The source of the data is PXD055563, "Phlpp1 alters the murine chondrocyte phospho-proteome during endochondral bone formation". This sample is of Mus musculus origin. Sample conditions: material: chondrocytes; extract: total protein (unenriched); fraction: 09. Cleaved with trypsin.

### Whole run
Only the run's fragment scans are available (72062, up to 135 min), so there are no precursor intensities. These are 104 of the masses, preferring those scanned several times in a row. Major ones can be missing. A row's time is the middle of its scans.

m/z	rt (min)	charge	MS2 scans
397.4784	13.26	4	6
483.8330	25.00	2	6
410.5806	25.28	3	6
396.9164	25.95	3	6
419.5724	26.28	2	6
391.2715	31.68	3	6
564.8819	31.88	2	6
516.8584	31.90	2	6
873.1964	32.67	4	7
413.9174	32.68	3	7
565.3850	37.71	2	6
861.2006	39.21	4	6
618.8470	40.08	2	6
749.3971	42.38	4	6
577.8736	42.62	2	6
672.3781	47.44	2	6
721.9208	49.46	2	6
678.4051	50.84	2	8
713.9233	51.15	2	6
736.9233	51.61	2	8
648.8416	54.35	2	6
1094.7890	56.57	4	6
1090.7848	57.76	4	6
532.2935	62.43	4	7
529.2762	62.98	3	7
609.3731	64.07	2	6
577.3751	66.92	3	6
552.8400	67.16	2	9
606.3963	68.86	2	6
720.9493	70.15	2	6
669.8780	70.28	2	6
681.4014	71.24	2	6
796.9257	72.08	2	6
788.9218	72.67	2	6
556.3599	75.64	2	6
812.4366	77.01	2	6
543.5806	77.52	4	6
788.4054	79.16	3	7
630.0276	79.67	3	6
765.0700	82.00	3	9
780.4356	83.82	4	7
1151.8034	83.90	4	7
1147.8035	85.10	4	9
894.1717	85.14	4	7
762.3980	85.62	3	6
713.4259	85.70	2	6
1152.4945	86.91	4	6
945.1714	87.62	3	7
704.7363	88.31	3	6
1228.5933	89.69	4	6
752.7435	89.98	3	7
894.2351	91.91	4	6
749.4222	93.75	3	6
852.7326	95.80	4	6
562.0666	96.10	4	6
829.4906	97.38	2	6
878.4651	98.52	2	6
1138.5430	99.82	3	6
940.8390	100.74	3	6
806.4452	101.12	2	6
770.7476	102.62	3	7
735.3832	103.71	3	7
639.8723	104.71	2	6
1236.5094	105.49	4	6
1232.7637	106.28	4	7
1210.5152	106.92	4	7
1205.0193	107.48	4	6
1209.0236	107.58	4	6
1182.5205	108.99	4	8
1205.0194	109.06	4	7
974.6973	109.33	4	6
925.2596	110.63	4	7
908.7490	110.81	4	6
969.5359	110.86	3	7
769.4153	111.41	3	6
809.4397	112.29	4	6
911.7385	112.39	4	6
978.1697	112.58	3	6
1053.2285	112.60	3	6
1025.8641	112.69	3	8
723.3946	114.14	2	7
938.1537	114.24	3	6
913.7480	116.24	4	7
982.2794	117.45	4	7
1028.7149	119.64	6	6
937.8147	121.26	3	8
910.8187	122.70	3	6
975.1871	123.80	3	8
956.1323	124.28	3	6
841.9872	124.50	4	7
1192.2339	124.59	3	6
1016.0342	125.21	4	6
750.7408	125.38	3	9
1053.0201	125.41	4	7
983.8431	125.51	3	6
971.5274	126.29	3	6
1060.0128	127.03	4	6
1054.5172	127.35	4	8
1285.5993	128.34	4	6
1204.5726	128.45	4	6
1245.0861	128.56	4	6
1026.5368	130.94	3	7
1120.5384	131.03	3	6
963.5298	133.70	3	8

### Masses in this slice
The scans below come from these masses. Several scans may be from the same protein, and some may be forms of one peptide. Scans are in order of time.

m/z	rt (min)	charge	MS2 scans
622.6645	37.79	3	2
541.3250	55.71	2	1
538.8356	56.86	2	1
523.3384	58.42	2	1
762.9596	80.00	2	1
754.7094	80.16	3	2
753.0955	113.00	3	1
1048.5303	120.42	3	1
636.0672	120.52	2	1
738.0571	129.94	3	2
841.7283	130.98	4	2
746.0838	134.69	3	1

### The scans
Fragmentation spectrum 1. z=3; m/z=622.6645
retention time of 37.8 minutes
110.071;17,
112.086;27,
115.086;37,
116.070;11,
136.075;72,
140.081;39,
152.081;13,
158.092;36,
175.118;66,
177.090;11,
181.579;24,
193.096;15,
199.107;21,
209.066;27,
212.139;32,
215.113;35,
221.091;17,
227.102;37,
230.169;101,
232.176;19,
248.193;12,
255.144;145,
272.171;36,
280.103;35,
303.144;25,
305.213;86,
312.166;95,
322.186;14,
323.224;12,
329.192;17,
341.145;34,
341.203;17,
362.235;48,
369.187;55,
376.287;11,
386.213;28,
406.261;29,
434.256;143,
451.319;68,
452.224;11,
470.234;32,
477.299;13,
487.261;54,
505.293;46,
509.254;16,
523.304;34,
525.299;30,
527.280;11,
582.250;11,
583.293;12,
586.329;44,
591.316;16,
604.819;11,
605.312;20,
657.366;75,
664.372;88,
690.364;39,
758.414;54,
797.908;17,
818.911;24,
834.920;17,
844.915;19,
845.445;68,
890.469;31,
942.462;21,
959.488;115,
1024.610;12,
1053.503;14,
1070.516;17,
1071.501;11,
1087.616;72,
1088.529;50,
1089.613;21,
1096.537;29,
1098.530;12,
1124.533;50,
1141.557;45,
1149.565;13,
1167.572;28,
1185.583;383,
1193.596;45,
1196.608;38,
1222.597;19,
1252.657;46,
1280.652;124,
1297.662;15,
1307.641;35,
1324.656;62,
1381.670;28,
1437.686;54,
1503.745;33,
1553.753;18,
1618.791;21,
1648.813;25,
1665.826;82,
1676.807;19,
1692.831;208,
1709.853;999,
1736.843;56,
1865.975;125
Fragment annotation:
ion	m/z
y1+	175.118
y2+	272.171
y3+	329.192
y4+	386.213
y5+	487.261
y6+	586.329
y7+	657.366
y8+	758.414
y9+	845.445
y10+	959.488
y11+	1088.529
y12+	1185.583
b1+	362.235
b2+	525.299
b3++	341.203
b8++	605.312
b9+	1280.652
b10++	690.364
b13++	797.908
y1-NH3+	158.092
y2-NH3+	255.144
y3-NH3+	312.166
y4-NH3+	369.187
y5-NH3+	470.234
y10-NH3+	942.462
y11-H2O+	1070.516
y11-NH3+	1071.501
y12-H2O+	1167.572
y13-NH3+	1324.656
b3-NH3+	664.372
b5-NH3+	890.469
a9+	1252.657
precursor+	1865.975
internal PEN	341.145
immonium R-NH3	112.086
immonium Y	136.075
whole tag	305.213
Peptide: [+304.2071]-GYRPENSTAVTGGPR
Match probability: 0.99
Protein: Activating signal cointegrator 1 complex subunit 2 (Ascc2, Q91WR3)

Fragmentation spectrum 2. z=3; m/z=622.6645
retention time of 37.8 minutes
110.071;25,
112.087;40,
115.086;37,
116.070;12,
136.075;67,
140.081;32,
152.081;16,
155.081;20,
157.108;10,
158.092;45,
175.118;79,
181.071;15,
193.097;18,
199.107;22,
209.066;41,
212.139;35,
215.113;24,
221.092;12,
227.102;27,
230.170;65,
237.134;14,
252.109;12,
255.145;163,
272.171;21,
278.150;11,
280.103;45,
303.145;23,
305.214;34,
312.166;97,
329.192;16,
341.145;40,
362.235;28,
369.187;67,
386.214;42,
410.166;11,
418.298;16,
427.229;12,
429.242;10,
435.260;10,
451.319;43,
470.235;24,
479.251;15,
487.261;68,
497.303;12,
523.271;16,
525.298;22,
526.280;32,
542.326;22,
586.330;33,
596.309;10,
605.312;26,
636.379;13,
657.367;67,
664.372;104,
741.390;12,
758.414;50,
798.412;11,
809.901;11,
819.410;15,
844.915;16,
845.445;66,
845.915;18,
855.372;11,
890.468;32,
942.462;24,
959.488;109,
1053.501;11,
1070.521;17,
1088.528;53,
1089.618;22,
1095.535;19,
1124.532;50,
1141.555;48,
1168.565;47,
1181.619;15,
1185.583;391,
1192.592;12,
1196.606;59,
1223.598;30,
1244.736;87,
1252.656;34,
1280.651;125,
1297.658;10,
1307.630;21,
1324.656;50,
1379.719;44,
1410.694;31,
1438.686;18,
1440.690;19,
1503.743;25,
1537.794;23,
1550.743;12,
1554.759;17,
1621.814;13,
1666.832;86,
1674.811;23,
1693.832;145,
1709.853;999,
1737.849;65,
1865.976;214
Same precursor as scan 1 and at about the same time. Shared peaks include that scan's y5+, y6+, y7+, y8+, y9+, y10+, y11+ and y12+.
Fragment annotation:
ion	m/z
y1+	175.118
y2+	272.171
y3+	329.192
y4+	386.214
y5+	487.261
y6+	586.330
y7+	657.367
y8+	758.414
y9+	845.445
y10+	959.488
y11+	1088.528
y12+	1185.583
b1+	362.235
b2+	525.298
b8++	605.312
b9+	1280.651
b10+	1379.719
b12+	1537.794
y1-H2O+	157.108
y1-NH3+	158.092
y2-NH3+	255.145
y3-NH3+	312.166
y4-NH3+	369.187
y5-NH3+	470.235
y8-NH3+	741.390
y10-NH3+	942.462
y11-H2O+	1070.521
y12-NH3+	1168.565
y13-NH3+	1324.656
b3-NH3+	664.372
b5-NH3+	890.468
b8-NH3+	1192.592
b8-H2O++	596.309
a2+	497.303
a9+	1252.656
precursor+	1865.976
internal GP	155.081
internal PE-CO	199.107
internal PE	227.102
internal PEN	341.145
immonium R-NH3	112.087
immonium Y	136.075
whole tag	305.214
Peptide: [+304.2071]-GYRPENSTAVTGGPR
Match probability: 0.99
Protein: Activating signal cointegrator 1 complex subunit 2 (Ascc2, Q91WR3)

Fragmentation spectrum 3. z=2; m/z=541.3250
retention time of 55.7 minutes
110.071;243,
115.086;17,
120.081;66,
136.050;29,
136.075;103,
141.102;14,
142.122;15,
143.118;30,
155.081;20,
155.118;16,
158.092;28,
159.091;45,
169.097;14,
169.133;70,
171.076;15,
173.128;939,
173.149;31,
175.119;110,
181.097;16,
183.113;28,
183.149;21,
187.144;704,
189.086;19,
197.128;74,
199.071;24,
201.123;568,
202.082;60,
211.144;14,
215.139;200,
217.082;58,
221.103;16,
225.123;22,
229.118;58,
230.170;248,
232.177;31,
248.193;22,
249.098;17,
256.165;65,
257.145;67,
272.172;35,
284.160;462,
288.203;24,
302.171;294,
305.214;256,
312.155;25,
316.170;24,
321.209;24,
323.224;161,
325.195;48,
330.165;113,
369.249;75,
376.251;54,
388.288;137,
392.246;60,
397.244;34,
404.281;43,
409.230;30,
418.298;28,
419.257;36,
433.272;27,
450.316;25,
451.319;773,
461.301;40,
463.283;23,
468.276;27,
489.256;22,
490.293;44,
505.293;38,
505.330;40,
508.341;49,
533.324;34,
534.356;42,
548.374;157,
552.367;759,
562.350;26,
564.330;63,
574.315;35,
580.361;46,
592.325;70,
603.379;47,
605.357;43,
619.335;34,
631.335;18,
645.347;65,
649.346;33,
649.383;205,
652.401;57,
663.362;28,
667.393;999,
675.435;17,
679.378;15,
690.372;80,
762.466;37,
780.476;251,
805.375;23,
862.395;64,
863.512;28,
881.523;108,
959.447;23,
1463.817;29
Fragment annotation:
ion	m/z
y1+	451.319
y2+	552.367
y3+	667.393
y4+	780.476
y5+	881.523
b2+	201.123
b3+	302.171
b6+	631.335
y2-H2O+	534.356
y3-H2O+	649.383
y4-H2O+	762.466
y5-H2O+	863.512
b2-H2O+	183.113
b3-H2O+	284.160
b4-H2O+	397.244
a2+	173.128
internal LT-CO	187.144
internal DT-CO	189.086
internal LT-H2O	197.128
internal DT-H2O	199.071
internal LT	215.139
internal DT	217.082
internal LD	229.118
internal TLD-H2O	312.155
internal TLD	330.165
whole tag	305.214
Peptide: SLTLDTK[+304.2071]
Match probability: 0.98
Protein: Leukotriene A-4 hydrolase (Lta4h, P24527)

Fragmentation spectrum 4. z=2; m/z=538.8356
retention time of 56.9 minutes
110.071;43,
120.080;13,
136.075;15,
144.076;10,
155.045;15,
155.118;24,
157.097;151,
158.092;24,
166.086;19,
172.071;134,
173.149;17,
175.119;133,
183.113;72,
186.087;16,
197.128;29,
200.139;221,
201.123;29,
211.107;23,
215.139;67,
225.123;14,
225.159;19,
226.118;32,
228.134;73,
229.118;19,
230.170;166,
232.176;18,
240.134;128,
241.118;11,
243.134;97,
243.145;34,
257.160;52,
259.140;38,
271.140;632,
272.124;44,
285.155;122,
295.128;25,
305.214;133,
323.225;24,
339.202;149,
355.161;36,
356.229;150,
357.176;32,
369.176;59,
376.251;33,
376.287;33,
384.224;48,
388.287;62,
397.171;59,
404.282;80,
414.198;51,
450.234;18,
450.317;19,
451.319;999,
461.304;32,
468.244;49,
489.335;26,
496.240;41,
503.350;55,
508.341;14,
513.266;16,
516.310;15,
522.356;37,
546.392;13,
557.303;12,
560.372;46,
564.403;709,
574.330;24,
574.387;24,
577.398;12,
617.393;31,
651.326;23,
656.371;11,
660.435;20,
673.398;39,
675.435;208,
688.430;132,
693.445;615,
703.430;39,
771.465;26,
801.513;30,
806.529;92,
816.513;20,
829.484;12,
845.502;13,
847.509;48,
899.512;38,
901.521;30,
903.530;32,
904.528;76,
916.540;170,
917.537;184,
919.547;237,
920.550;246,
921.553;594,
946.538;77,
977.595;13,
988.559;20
Fragment annotation:
ion	m/z
y1+	451.319
y2+	564.403
y3+	693.445
y4+	806.529
y6+	977.595
b2+	157.097
b3+	271.140
b4+	384.224
b5+	513.266
y2-H2O+	546.392
y3-H2O+	675.435
b5-NH3+	496.240
a3+	243.145
a4+	356.229
internal GN-CO	144.076
internal GN	172.071
internal NI-CO	200.139
internal IE-CO	215.139
internal IE-H2O	225.123
internal NI	228.134
internal IE	243.134
internal GNI	285.155
internal NIE	357.176
internal GNIE	414.198
whole tag	305.214
Peptide: VGNIEIK[+304.2071]
Match probability: 0.99
Protein: Actin-related protein 2 (Actr2, P61161)

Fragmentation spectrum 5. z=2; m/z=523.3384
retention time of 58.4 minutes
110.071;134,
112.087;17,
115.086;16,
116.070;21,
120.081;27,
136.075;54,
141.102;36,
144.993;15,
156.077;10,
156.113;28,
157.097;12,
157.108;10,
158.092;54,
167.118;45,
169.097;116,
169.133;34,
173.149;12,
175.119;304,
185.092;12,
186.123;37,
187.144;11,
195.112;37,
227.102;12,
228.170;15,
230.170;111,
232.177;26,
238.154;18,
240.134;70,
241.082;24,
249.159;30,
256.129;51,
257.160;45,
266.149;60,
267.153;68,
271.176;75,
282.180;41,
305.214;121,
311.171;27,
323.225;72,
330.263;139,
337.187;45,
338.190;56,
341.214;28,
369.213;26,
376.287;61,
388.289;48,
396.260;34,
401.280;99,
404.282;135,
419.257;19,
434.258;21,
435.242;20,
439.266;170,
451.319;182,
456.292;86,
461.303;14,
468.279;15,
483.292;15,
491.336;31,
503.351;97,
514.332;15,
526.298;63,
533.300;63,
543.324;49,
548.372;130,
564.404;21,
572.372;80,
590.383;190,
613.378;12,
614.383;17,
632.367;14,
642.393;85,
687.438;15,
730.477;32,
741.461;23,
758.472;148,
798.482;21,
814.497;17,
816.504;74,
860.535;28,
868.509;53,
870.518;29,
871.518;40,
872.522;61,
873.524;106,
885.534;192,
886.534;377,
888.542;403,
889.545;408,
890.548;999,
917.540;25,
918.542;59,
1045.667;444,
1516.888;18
Fragment annotation:
ion	m/z
y1+	175.119
y4+	456.292
y5+	543.324
y6+	642.393
b1+	404.282
b2+	503.351
b3+	590.383
b4+	687.438
b5+	758.472
y1-H2O+	157.108
y1-NH3+	158.092
y2-NH3+	271.176
y4-NH3+	439.266
y5-NH3+	526.298
b3-H2O+	572.372
a1+	376.287
a5+	730.477
precursor-H2O++	514.332
precursor+	1045.667
internal SPA	256.129
internal PAL	282.180
internal SPAL	369.213
immonium R-NH3	112.087
whole tag	305.214
Peptide: [+304.2071]-VVSPALR
Match probability: 0.99
Protein: Importin subunit alpha-5 (Kpna1, Q60960)

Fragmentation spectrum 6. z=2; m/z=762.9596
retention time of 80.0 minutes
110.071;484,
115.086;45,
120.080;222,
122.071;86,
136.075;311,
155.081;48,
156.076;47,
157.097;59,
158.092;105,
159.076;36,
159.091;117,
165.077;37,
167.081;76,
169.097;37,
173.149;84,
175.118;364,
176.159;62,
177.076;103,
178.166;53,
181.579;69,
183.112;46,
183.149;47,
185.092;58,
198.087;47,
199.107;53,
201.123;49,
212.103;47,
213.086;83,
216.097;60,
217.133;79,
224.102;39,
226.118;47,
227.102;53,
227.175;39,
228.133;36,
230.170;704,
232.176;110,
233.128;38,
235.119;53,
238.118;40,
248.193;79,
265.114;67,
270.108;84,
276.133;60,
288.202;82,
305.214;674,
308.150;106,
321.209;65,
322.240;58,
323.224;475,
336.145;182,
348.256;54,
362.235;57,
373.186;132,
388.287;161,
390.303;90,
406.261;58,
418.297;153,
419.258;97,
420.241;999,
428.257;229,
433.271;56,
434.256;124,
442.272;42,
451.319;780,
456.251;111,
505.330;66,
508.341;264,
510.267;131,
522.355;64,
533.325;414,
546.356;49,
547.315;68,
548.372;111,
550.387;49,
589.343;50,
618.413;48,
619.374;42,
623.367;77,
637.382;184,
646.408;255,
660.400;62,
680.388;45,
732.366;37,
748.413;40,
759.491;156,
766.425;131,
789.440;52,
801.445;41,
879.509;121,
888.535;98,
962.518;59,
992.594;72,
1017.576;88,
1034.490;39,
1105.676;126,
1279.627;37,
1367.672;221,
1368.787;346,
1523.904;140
Fragment annotation:
ion	m/z
y1+	451.319
y2+	508.341
y3+	637.382
y4+	766.425
y5+	879.509
y6+	992.594
y7+	1105.676
b1+	420.241
b2+	533.325
b3+	646.408
b4+	759.491
b5+	888.535
b6+	1017.576
y3-H2O+	619.374
y4-H2O+	748.413
a2+	505.330
a3+	618.413
whole tag	305.214
Peptide: [+304.2071]-N[+0.9840]IILEEGK[+304.2071]
Match probability: 0.99
Protein: Cofilin-1 (Cfl1, P18760)

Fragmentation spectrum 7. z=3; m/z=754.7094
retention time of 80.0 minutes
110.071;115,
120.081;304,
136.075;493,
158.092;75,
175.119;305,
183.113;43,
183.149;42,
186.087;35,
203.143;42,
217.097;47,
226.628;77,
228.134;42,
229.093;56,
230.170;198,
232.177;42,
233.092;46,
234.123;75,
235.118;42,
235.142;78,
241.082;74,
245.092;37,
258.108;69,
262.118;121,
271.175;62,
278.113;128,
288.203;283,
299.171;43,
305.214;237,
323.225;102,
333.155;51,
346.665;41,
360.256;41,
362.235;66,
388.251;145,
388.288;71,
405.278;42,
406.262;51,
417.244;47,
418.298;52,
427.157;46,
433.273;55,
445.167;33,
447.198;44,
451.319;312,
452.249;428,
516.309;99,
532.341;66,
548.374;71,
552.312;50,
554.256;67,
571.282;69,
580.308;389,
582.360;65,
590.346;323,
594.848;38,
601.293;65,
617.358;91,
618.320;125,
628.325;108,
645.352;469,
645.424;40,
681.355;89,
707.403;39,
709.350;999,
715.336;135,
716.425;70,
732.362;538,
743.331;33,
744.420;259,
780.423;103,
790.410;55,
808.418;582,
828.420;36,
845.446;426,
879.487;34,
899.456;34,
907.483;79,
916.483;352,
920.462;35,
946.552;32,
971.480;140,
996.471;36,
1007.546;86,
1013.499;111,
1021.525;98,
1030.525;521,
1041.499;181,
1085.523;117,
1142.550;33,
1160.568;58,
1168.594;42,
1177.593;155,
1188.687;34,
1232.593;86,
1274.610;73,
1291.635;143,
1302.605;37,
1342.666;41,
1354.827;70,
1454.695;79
Fragment annotation:
ion	m/z
y1+	175.119
y2+	288.203
y3+	417.244
y5+	618.320
y6+	732.362
y7+	845.446
y8+	916.483
y9+	1030.525
y10+	1177.593
y11+	1291.635
y12+	1454.695
b1+	452.249
b2+	580.308
b3+	709.350
b4+	808.418
b5+	971.480
b6+	1085.523
b7+	1232.593
y1-NH3+	158.092
y2-NH3+	271.175
y5-NH3+	601.293
y6-NH3+	715.336
y7-NH3+	828.420
y8-NH3+	899.456
y9-NH3+	1013.499
y10-NH3+	1160.568
y11-NH3+	1274.610
b2-CH4SO+	516.309
b3-CH4SO+	645.352
b4-CH4SO+	744.420
b4-H2O+	790.410
b5-CH4SO+	907.483
b6-CH4SO+	1021.525
b7-CH4SO+	1168.594
a2+	552.312
a3+	681.355
a4+	780.423
internal NA	186.087
internal IN	228.134
internal NN	229.093
internal NF-CO	234.123
internal QE	258.108
internal NF	262.118
internal YN	278.113
internal NAI	299.171
internal FNA	333.155
internal NNSE	445.167
internal NFNA	447.198
immonium F	120.081
immonium Y	136.075
whole tag	305.214
Peptide: [+304.2071]-M[+15.9949]QEVYNFNAINNSEIR
Match probability: 0.99
Protein: Leukotriene A-4 hydrolase (Lta4h, P24527)

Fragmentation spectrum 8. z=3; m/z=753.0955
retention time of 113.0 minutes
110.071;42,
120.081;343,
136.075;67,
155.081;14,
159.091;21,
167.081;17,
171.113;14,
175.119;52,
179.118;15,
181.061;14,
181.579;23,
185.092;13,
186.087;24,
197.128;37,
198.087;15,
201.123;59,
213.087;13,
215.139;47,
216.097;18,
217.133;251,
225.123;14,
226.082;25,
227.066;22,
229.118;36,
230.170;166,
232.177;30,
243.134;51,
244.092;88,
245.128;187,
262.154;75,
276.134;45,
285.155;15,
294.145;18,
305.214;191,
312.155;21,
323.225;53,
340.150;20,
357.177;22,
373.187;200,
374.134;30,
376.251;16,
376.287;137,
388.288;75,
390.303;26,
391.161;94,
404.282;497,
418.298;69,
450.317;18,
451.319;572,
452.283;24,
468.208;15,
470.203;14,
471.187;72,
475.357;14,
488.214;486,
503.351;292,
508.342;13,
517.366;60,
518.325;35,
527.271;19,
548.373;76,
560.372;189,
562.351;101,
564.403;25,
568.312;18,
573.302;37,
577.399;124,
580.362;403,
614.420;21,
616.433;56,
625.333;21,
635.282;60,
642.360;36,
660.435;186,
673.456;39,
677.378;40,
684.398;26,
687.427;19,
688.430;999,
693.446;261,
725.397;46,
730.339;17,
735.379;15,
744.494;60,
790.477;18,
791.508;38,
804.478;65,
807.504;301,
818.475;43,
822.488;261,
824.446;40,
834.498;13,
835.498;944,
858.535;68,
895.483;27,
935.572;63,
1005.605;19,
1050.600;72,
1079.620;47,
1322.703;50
Fragment annotation:
ion	m/z
y1+	451.319
y2+	580.362
y3+	693.446
y4+	822.488
y5+	935.572
y6+	1050.600
b1+	404.282
b2+	503.351
b3+	560.372
b4+	688.430
b5+	835.498
b7+	1079.620
b9+	1322.703
y2-H2O+	562.351
y4-H2O+	804.478
b5-NH3+	818.475
a1+	376.287
a2+	475.357
a4+	660.435
a5+	807.504
internal GQ	186.087
internal DI-CO	201.123
internal IE-CO	215.139
internal QD-CO	216.097
internal FP-CO	217.133
internal IE-H2O	225.123
internal DI	229.118
internal IE	243.134
internal QD	244.092
internal FP	245.128
internal QF	276.134
internal VGQ	285.155
internal QDI	357.177
internal QFP	373.187
internal FQD	391.161
internal PFQD	488.214
internal PFQDIE	730.339
immonium F	120.081
whole tag	305.214
Peptide: [+304.2071]-VVGQFPFQDIELEK[+304.2071]
Match probability: 0.99
Protein: Exocyst complex component 6B (Exoc6b, A6H5Z3)

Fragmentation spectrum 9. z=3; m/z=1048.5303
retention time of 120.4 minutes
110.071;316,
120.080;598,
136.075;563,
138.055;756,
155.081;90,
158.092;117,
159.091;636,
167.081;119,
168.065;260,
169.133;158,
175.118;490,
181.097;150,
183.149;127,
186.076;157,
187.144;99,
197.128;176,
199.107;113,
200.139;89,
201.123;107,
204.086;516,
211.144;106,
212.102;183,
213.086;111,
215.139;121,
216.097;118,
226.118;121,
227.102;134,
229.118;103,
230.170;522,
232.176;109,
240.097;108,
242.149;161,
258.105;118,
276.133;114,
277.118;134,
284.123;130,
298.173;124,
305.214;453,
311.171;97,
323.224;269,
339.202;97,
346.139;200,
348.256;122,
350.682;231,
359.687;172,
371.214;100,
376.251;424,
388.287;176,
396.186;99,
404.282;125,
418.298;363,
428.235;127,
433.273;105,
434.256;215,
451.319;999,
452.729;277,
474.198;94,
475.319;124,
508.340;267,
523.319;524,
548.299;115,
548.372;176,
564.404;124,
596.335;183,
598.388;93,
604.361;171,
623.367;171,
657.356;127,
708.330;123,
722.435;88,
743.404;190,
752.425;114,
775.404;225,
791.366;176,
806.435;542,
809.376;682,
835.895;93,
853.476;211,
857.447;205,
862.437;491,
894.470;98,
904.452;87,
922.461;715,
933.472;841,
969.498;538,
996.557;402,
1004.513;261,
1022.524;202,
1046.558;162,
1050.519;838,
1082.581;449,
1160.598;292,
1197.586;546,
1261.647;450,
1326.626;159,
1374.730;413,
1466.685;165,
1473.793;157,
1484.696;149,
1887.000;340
Fragment annotation:
ion	m/z
y1+	175.118
y7+	775.404
y8+	862.437
y9+	933.472
y10+	1046.558
y11+	1160.598
y12+	1261.647
y13+	1374.730
y14+	1473.793
b1+	434.256
b2+	548.299
b3+	708.330
b4+	809.376
b5+	922.461
b6+	1050.519
b7+	1197.586
b8+	1326.626
b10+	1484.696
y1-NH3+	158.092
y16-NH3++	857.447
b4-H2O+	791.366
b5-H2O+	904.452
b10-H2O+	1466.685
a5+	894.470
a6+	1022.524
internal ASG	216.097
internal ESAW	474.198
immonium F	120.080
immonium W	159.091
whole tag	305.214
Peptide: [+304.2071]-ENC[+57.0215]TLQFESAWVLTNIASGNSLQTR
Match probability: 0.99
Protein: Importin subunit alpha-5 (Kpna1, Q60960)

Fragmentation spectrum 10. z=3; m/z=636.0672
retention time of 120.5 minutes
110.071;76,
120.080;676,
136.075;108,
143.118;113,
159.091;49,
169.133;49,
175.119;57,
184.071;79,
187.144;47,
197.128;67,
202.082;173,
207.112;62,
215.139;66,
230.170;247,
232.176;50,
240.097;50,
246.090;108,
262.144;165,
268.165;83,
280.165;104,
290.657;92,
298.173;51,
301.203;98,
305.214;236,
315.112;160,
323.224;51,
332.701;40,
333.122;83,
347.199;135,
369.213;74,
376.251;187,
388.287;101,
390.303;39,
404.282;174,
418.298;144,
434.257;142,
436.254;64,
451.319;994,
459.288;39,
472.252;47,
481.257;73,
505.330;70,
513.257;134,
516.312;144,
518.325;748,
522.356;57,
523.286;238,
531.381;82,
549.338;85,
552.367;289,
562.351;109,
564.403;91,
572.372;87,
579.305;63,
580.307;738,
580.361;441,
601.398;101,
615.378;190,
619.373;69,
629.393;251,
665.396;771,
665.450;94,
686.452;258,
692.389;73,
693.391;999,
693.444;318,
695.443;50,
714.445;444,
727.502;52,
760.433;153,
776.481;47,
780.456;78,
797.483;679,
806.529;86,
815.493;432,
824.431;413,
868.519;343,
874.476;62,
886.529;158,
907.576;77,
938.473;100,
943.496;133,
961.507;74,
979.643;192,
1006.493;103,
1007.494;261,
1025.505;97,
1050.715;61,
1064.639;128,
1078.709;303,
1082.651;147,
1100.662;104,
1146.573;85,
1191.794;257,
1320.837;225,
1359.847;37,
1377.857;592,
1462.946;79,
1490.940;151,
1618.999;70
Fragment annotation:
ion	m/z
y1+	451.319
y2+	580.361
y3+	693.444
y4+	806.529
y5+	907.576
b1+	404.282
b2+	518.325
b3+	615.378
b4+	714.445
b5+	815.493
b6+	886.529
b8+	1100.662
y2-H2O+	562.351
b5-H2O+	797.483
b6-H2O+	868.519
b8-H2O+	1082.651
a4+	686.452
internal PVT-H2O	280.165
internal PVT	298.173
internal PVTA	369.213
whole tag	305.214
Peptide: [+304.2071]-VNPVTALTLLEK[+304.2071]
Match probability: 0.99
Protein: Exocyst complex component 6B (Exoc6b, A6H5Z3)

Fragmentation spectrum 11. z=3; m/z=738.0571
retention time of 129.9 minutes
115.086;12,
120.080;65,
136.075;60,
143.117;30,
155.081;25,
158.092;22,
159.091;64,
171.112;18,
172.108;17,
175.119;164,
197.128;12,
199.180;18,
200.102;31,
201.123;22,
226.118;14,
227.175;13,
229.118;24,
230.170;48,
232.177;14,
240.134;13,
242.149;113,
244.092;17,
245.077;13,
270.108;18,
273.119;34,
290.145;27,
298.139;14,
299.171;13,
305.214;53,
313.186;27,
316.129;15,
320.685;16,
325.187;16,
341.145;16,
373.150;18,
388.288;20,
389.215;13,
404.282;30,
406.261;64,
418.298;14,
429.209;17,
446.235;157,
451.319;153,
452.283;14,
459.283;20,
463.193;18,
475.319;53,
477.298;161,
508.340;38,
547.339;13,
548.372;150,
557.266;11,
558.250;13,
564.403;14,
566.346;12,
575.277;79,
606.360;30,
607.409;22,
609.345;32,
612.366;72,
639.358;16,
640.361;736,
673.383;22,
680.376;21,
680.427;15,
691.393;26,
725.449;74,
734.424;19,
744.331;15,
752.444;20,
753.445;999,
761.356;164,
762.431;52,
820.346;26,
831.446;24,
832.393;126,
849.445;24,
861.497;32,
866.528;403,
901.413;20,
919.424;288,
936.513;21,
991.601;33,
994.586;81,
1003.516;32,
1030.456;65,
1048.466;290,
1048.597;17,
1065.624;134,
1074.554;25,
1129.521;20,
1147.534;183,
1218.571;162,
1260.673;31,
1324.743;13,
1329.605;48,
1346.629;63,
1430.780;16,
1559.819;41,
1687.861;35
Fragment annotation:
ion	m/z
y1+	175.119
y2+	290.145
y3+	389.215
y4+	446.235
y5+	575.277
y6+	761.356
y7+	832.393
y8+	919.424
y9+	1048.466
y10+	1147.534
y11+	1218.571
y12+	1346.629
b1+	406.261
b2+	477.298
b3+	640.361
b4+	753.445
b5+	866.528
b6+	994.586
b7+	1065.624
y1-NH3+	158.092
y2-NH3+	273.119
y4-NH3+	429.209
y5-H2O+	557.266
y5-NH3+	558.250
y6-NH3+	744.331
y8-H2O+	901.413
y9-H2O+	1030.456
y10-H2O+	1129.521
y12-NH3+	1329.605
b2-H2O+	459.283
b7-NH3+	1048.597
a3+	612.366
a4+	725.449
internal AV-CO	143.117
internal AV	171.112
internal QA-CO	172.108
internal IL-CO	199.180
internal QA	200.102
internal VE-CO	201.123
internal IL	227.175
internal VE	229.118
internal LQ	242.149
internal QAV	299.171
internal LQA	313.186
internal WE	316.129
internal WEG	373.150
immonium Y	136.075
immonium W	159.091
whole tag	305.214
Peptide: [+304.2071]-TAYILQAVESAWEGVDR
Match probability: 0.99
Protein: Activating signal cointegrator 1 complex subunit 2 (Ascc2, Q91WR3)

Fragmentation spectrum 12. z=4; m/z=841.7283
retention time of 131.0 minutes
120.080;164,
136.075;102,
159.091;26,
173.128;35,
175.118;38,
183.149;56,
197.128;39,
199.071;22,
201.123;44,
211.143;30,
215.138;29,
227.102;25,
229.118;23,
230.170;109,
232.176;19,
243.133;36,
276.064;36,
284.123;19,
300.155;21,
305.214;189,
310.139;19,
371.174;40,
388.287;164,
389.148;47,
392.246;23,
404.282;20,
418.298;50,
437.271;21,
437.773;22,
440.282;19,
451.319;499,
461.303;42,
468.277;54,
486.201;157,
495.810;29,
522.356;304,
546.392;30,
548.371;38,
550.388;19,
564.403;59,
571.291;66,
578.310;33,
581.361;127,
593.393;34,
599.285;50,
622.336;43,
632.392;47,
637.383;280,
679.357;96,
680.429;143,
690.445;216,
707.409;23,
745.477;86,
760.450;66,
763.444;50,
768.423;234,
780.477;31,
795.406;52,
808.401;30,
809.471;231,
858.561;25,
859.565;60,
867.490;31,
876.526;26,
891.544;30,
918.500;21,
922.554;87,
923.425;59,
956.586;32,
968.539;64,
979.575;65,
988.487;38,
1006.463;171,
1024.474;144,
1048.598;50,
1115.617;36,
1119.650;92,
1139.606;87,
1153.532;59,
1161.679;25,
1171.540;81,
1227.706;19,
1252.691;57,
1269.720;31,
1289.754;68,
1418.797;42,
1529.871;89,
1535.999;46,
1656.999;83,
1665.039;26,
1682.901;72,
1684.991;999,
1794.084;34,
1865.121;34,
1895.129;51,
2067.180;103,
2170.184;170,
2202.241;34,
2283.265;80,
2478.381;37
Fragment annotation:
ion	m/z
y1+	451.319
y2+	522.356
y3+	637.383
y4+	768.423
y5+	867.490
y6+	968.539
b1+	468.277
b2+	581.361
b3+	680.429
b4+	809.471
b5+	922.554
b6+	979.575
b7+	1139.606
b8+	1252.691
b9+	1684.991
b11+	1895.129
b13+	2170.184
b14+	2283.265
a1+	440.282
a9+	1656.999
internal TV-CO	173.128
internal PL-CO	183.149
internal LT-H2O	197.128
internal TV	201.123
internal PL	211.143
internal LT	215.138
internal VE	229.118
internal EL	243.133
internal C[+57.0215]D	276.064
internal ELG	300.155
internal PLC[+57.0215]	371.174
internal LC[+57.0215]D	389.148
internal PLC[+57.0215]D	486.201
internal IK[+304.2071]	546.392
internal PLC[+57.0215]DL	599.285
internal GC[+57.0215]IK[+304.2071]	763.444
immonium Y	136.075
whole tag	305.214
Peptide: [+304.2071]-YLVELGC[+57.0215]IK[+304.2071]PLC[+57.0215]DLLTVMDAK[+304.2071]
Match probability: 0.99
Protein: Importin subunit alpha-5 (Kpna1, Q60960)

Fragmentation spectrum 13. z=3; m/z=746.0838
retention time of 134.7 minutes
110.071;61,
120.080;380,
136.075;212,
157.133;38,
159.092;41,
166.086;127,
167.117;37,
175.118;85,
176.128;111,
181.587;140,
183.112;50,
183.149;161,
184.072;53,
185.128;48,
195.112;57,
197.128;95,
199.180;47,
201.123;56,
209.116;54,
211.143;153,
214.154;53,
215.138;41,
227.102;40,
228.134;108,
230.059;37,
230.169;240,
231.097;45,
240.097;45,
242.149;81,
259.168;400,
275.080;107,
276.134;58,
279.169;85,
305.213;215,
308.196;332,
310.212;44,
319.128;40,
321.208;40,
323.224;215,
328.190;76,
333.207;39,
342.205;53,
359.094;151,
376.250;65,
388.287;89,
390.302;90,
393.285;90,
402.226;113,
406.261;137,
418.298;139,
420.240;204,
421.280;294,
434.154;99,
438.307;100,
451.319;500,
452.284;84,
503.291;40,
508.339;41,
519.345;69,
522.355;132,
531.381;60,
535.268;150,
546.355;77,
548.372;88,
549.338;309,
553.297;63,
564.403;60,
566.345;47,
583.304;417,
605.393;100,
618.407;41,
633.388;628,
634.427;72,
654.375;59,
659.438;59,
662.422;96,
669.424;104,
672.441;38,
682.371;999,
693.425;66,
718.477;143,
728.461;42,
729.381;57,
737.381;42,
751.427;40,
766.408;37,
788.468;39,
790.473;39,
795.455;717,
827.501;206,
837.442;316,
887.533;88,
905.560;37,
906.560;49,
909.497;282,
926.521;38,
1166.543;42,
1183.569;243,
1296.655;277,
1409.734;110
Fragment annotation:
ion	m/z
y1+	166.086
y2+	279.169
y7+	827.501
b1+	420.240
b2+	583.304
b3+	682.371
b4+	795.455
b5+	909.497
b7+	1183.569
b8+	1296.655
b9+	1409.734
b7-NH3+	1166.543
a3+	654.375
internal LPP	308.196
internal ILPP	421.280
internal PLLQ	452.284
internal PPLLQ	549.338
internal PPLLQL	662.422
immonium F	120.080
immonium Y	136.075
whole tag	305.213
Peptide: [+304.2071]-DYVLNC[+57.0215]NILPPLLQLF
Match probability: 0.99
Protein: Importin subunit alpha-5 (Kpna1, Q60960)

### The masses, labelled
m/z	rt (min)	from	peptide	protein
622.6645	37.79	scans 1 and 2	[+304.2071]-GYRPENSTAVTGGPR	Ascc2
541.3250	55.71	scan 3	SLTLDTK[+304.2071]	Lta4h
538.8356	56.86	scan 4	VGNIEIK[+304.2071]	Actr2
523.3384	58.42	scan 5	[+304.2071]-VVSPALR	Kpna1
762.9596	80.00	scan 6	[+304.2071]-N[+0.9840]IILEEGK[+304.2071]	Cfl1
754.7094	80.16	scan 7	[+304.2071]-M[+15.9949]QEVYNFNAINNSEIR	Lta4h
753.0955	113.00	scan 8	[+304.2071]-VVGQFPFQDIELEK[+304.2071]	Exoc6b
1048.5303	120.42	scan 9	[+304.2071]-ENC[+57.0215]TLQFESAWVLTNIASGNSLQTR	Kpna1
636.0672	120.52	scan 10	[+304.2071]-VNPVTALTLLEK[+304.2071]	Exoc6b
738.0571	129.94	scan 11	[+304.2071]-TAYILQAVESAWEGVDR	Ascc2
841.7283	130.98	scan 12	[+304.2071]-YLVELGC[+57.0215]IK[+304.2071]PLC[+57.0215]DLLTVMDAK[+304.2071]	Kpna1
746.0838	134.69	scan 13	[+304.2071]-DYVLNC[+57.0215]NILPPLLQLF	Kpna1

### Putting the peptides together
- Scans 1, 2 and 11: 2 peptides of Activating signal cointegrator 1 complex subunit 2 (Ascc2, Q91WR3). These scans cover residues 392-408 and 693-707 of its 749 residues.
- Scans 3 and 7: 2 peptides of Leukotriene A-4 hydrolase (Lta4h, P24527). These scans cover residues 52-58 and 521-536 of its 611 residues.
- Scans 5, 9, 12 and 13: 4 peptides of Importin subunit alpha-5 (Kpna1, Q60960). These scans cover residues 139-163, 205-220, 312-318 and 418-438 of its 538 residues.
- Scans 8 and 10: 2 peptides of Exocyst complex component 6B (Exoc6b, A6H5Z3). These scans cover residues 467-480 and 758-769 of its 810 residues.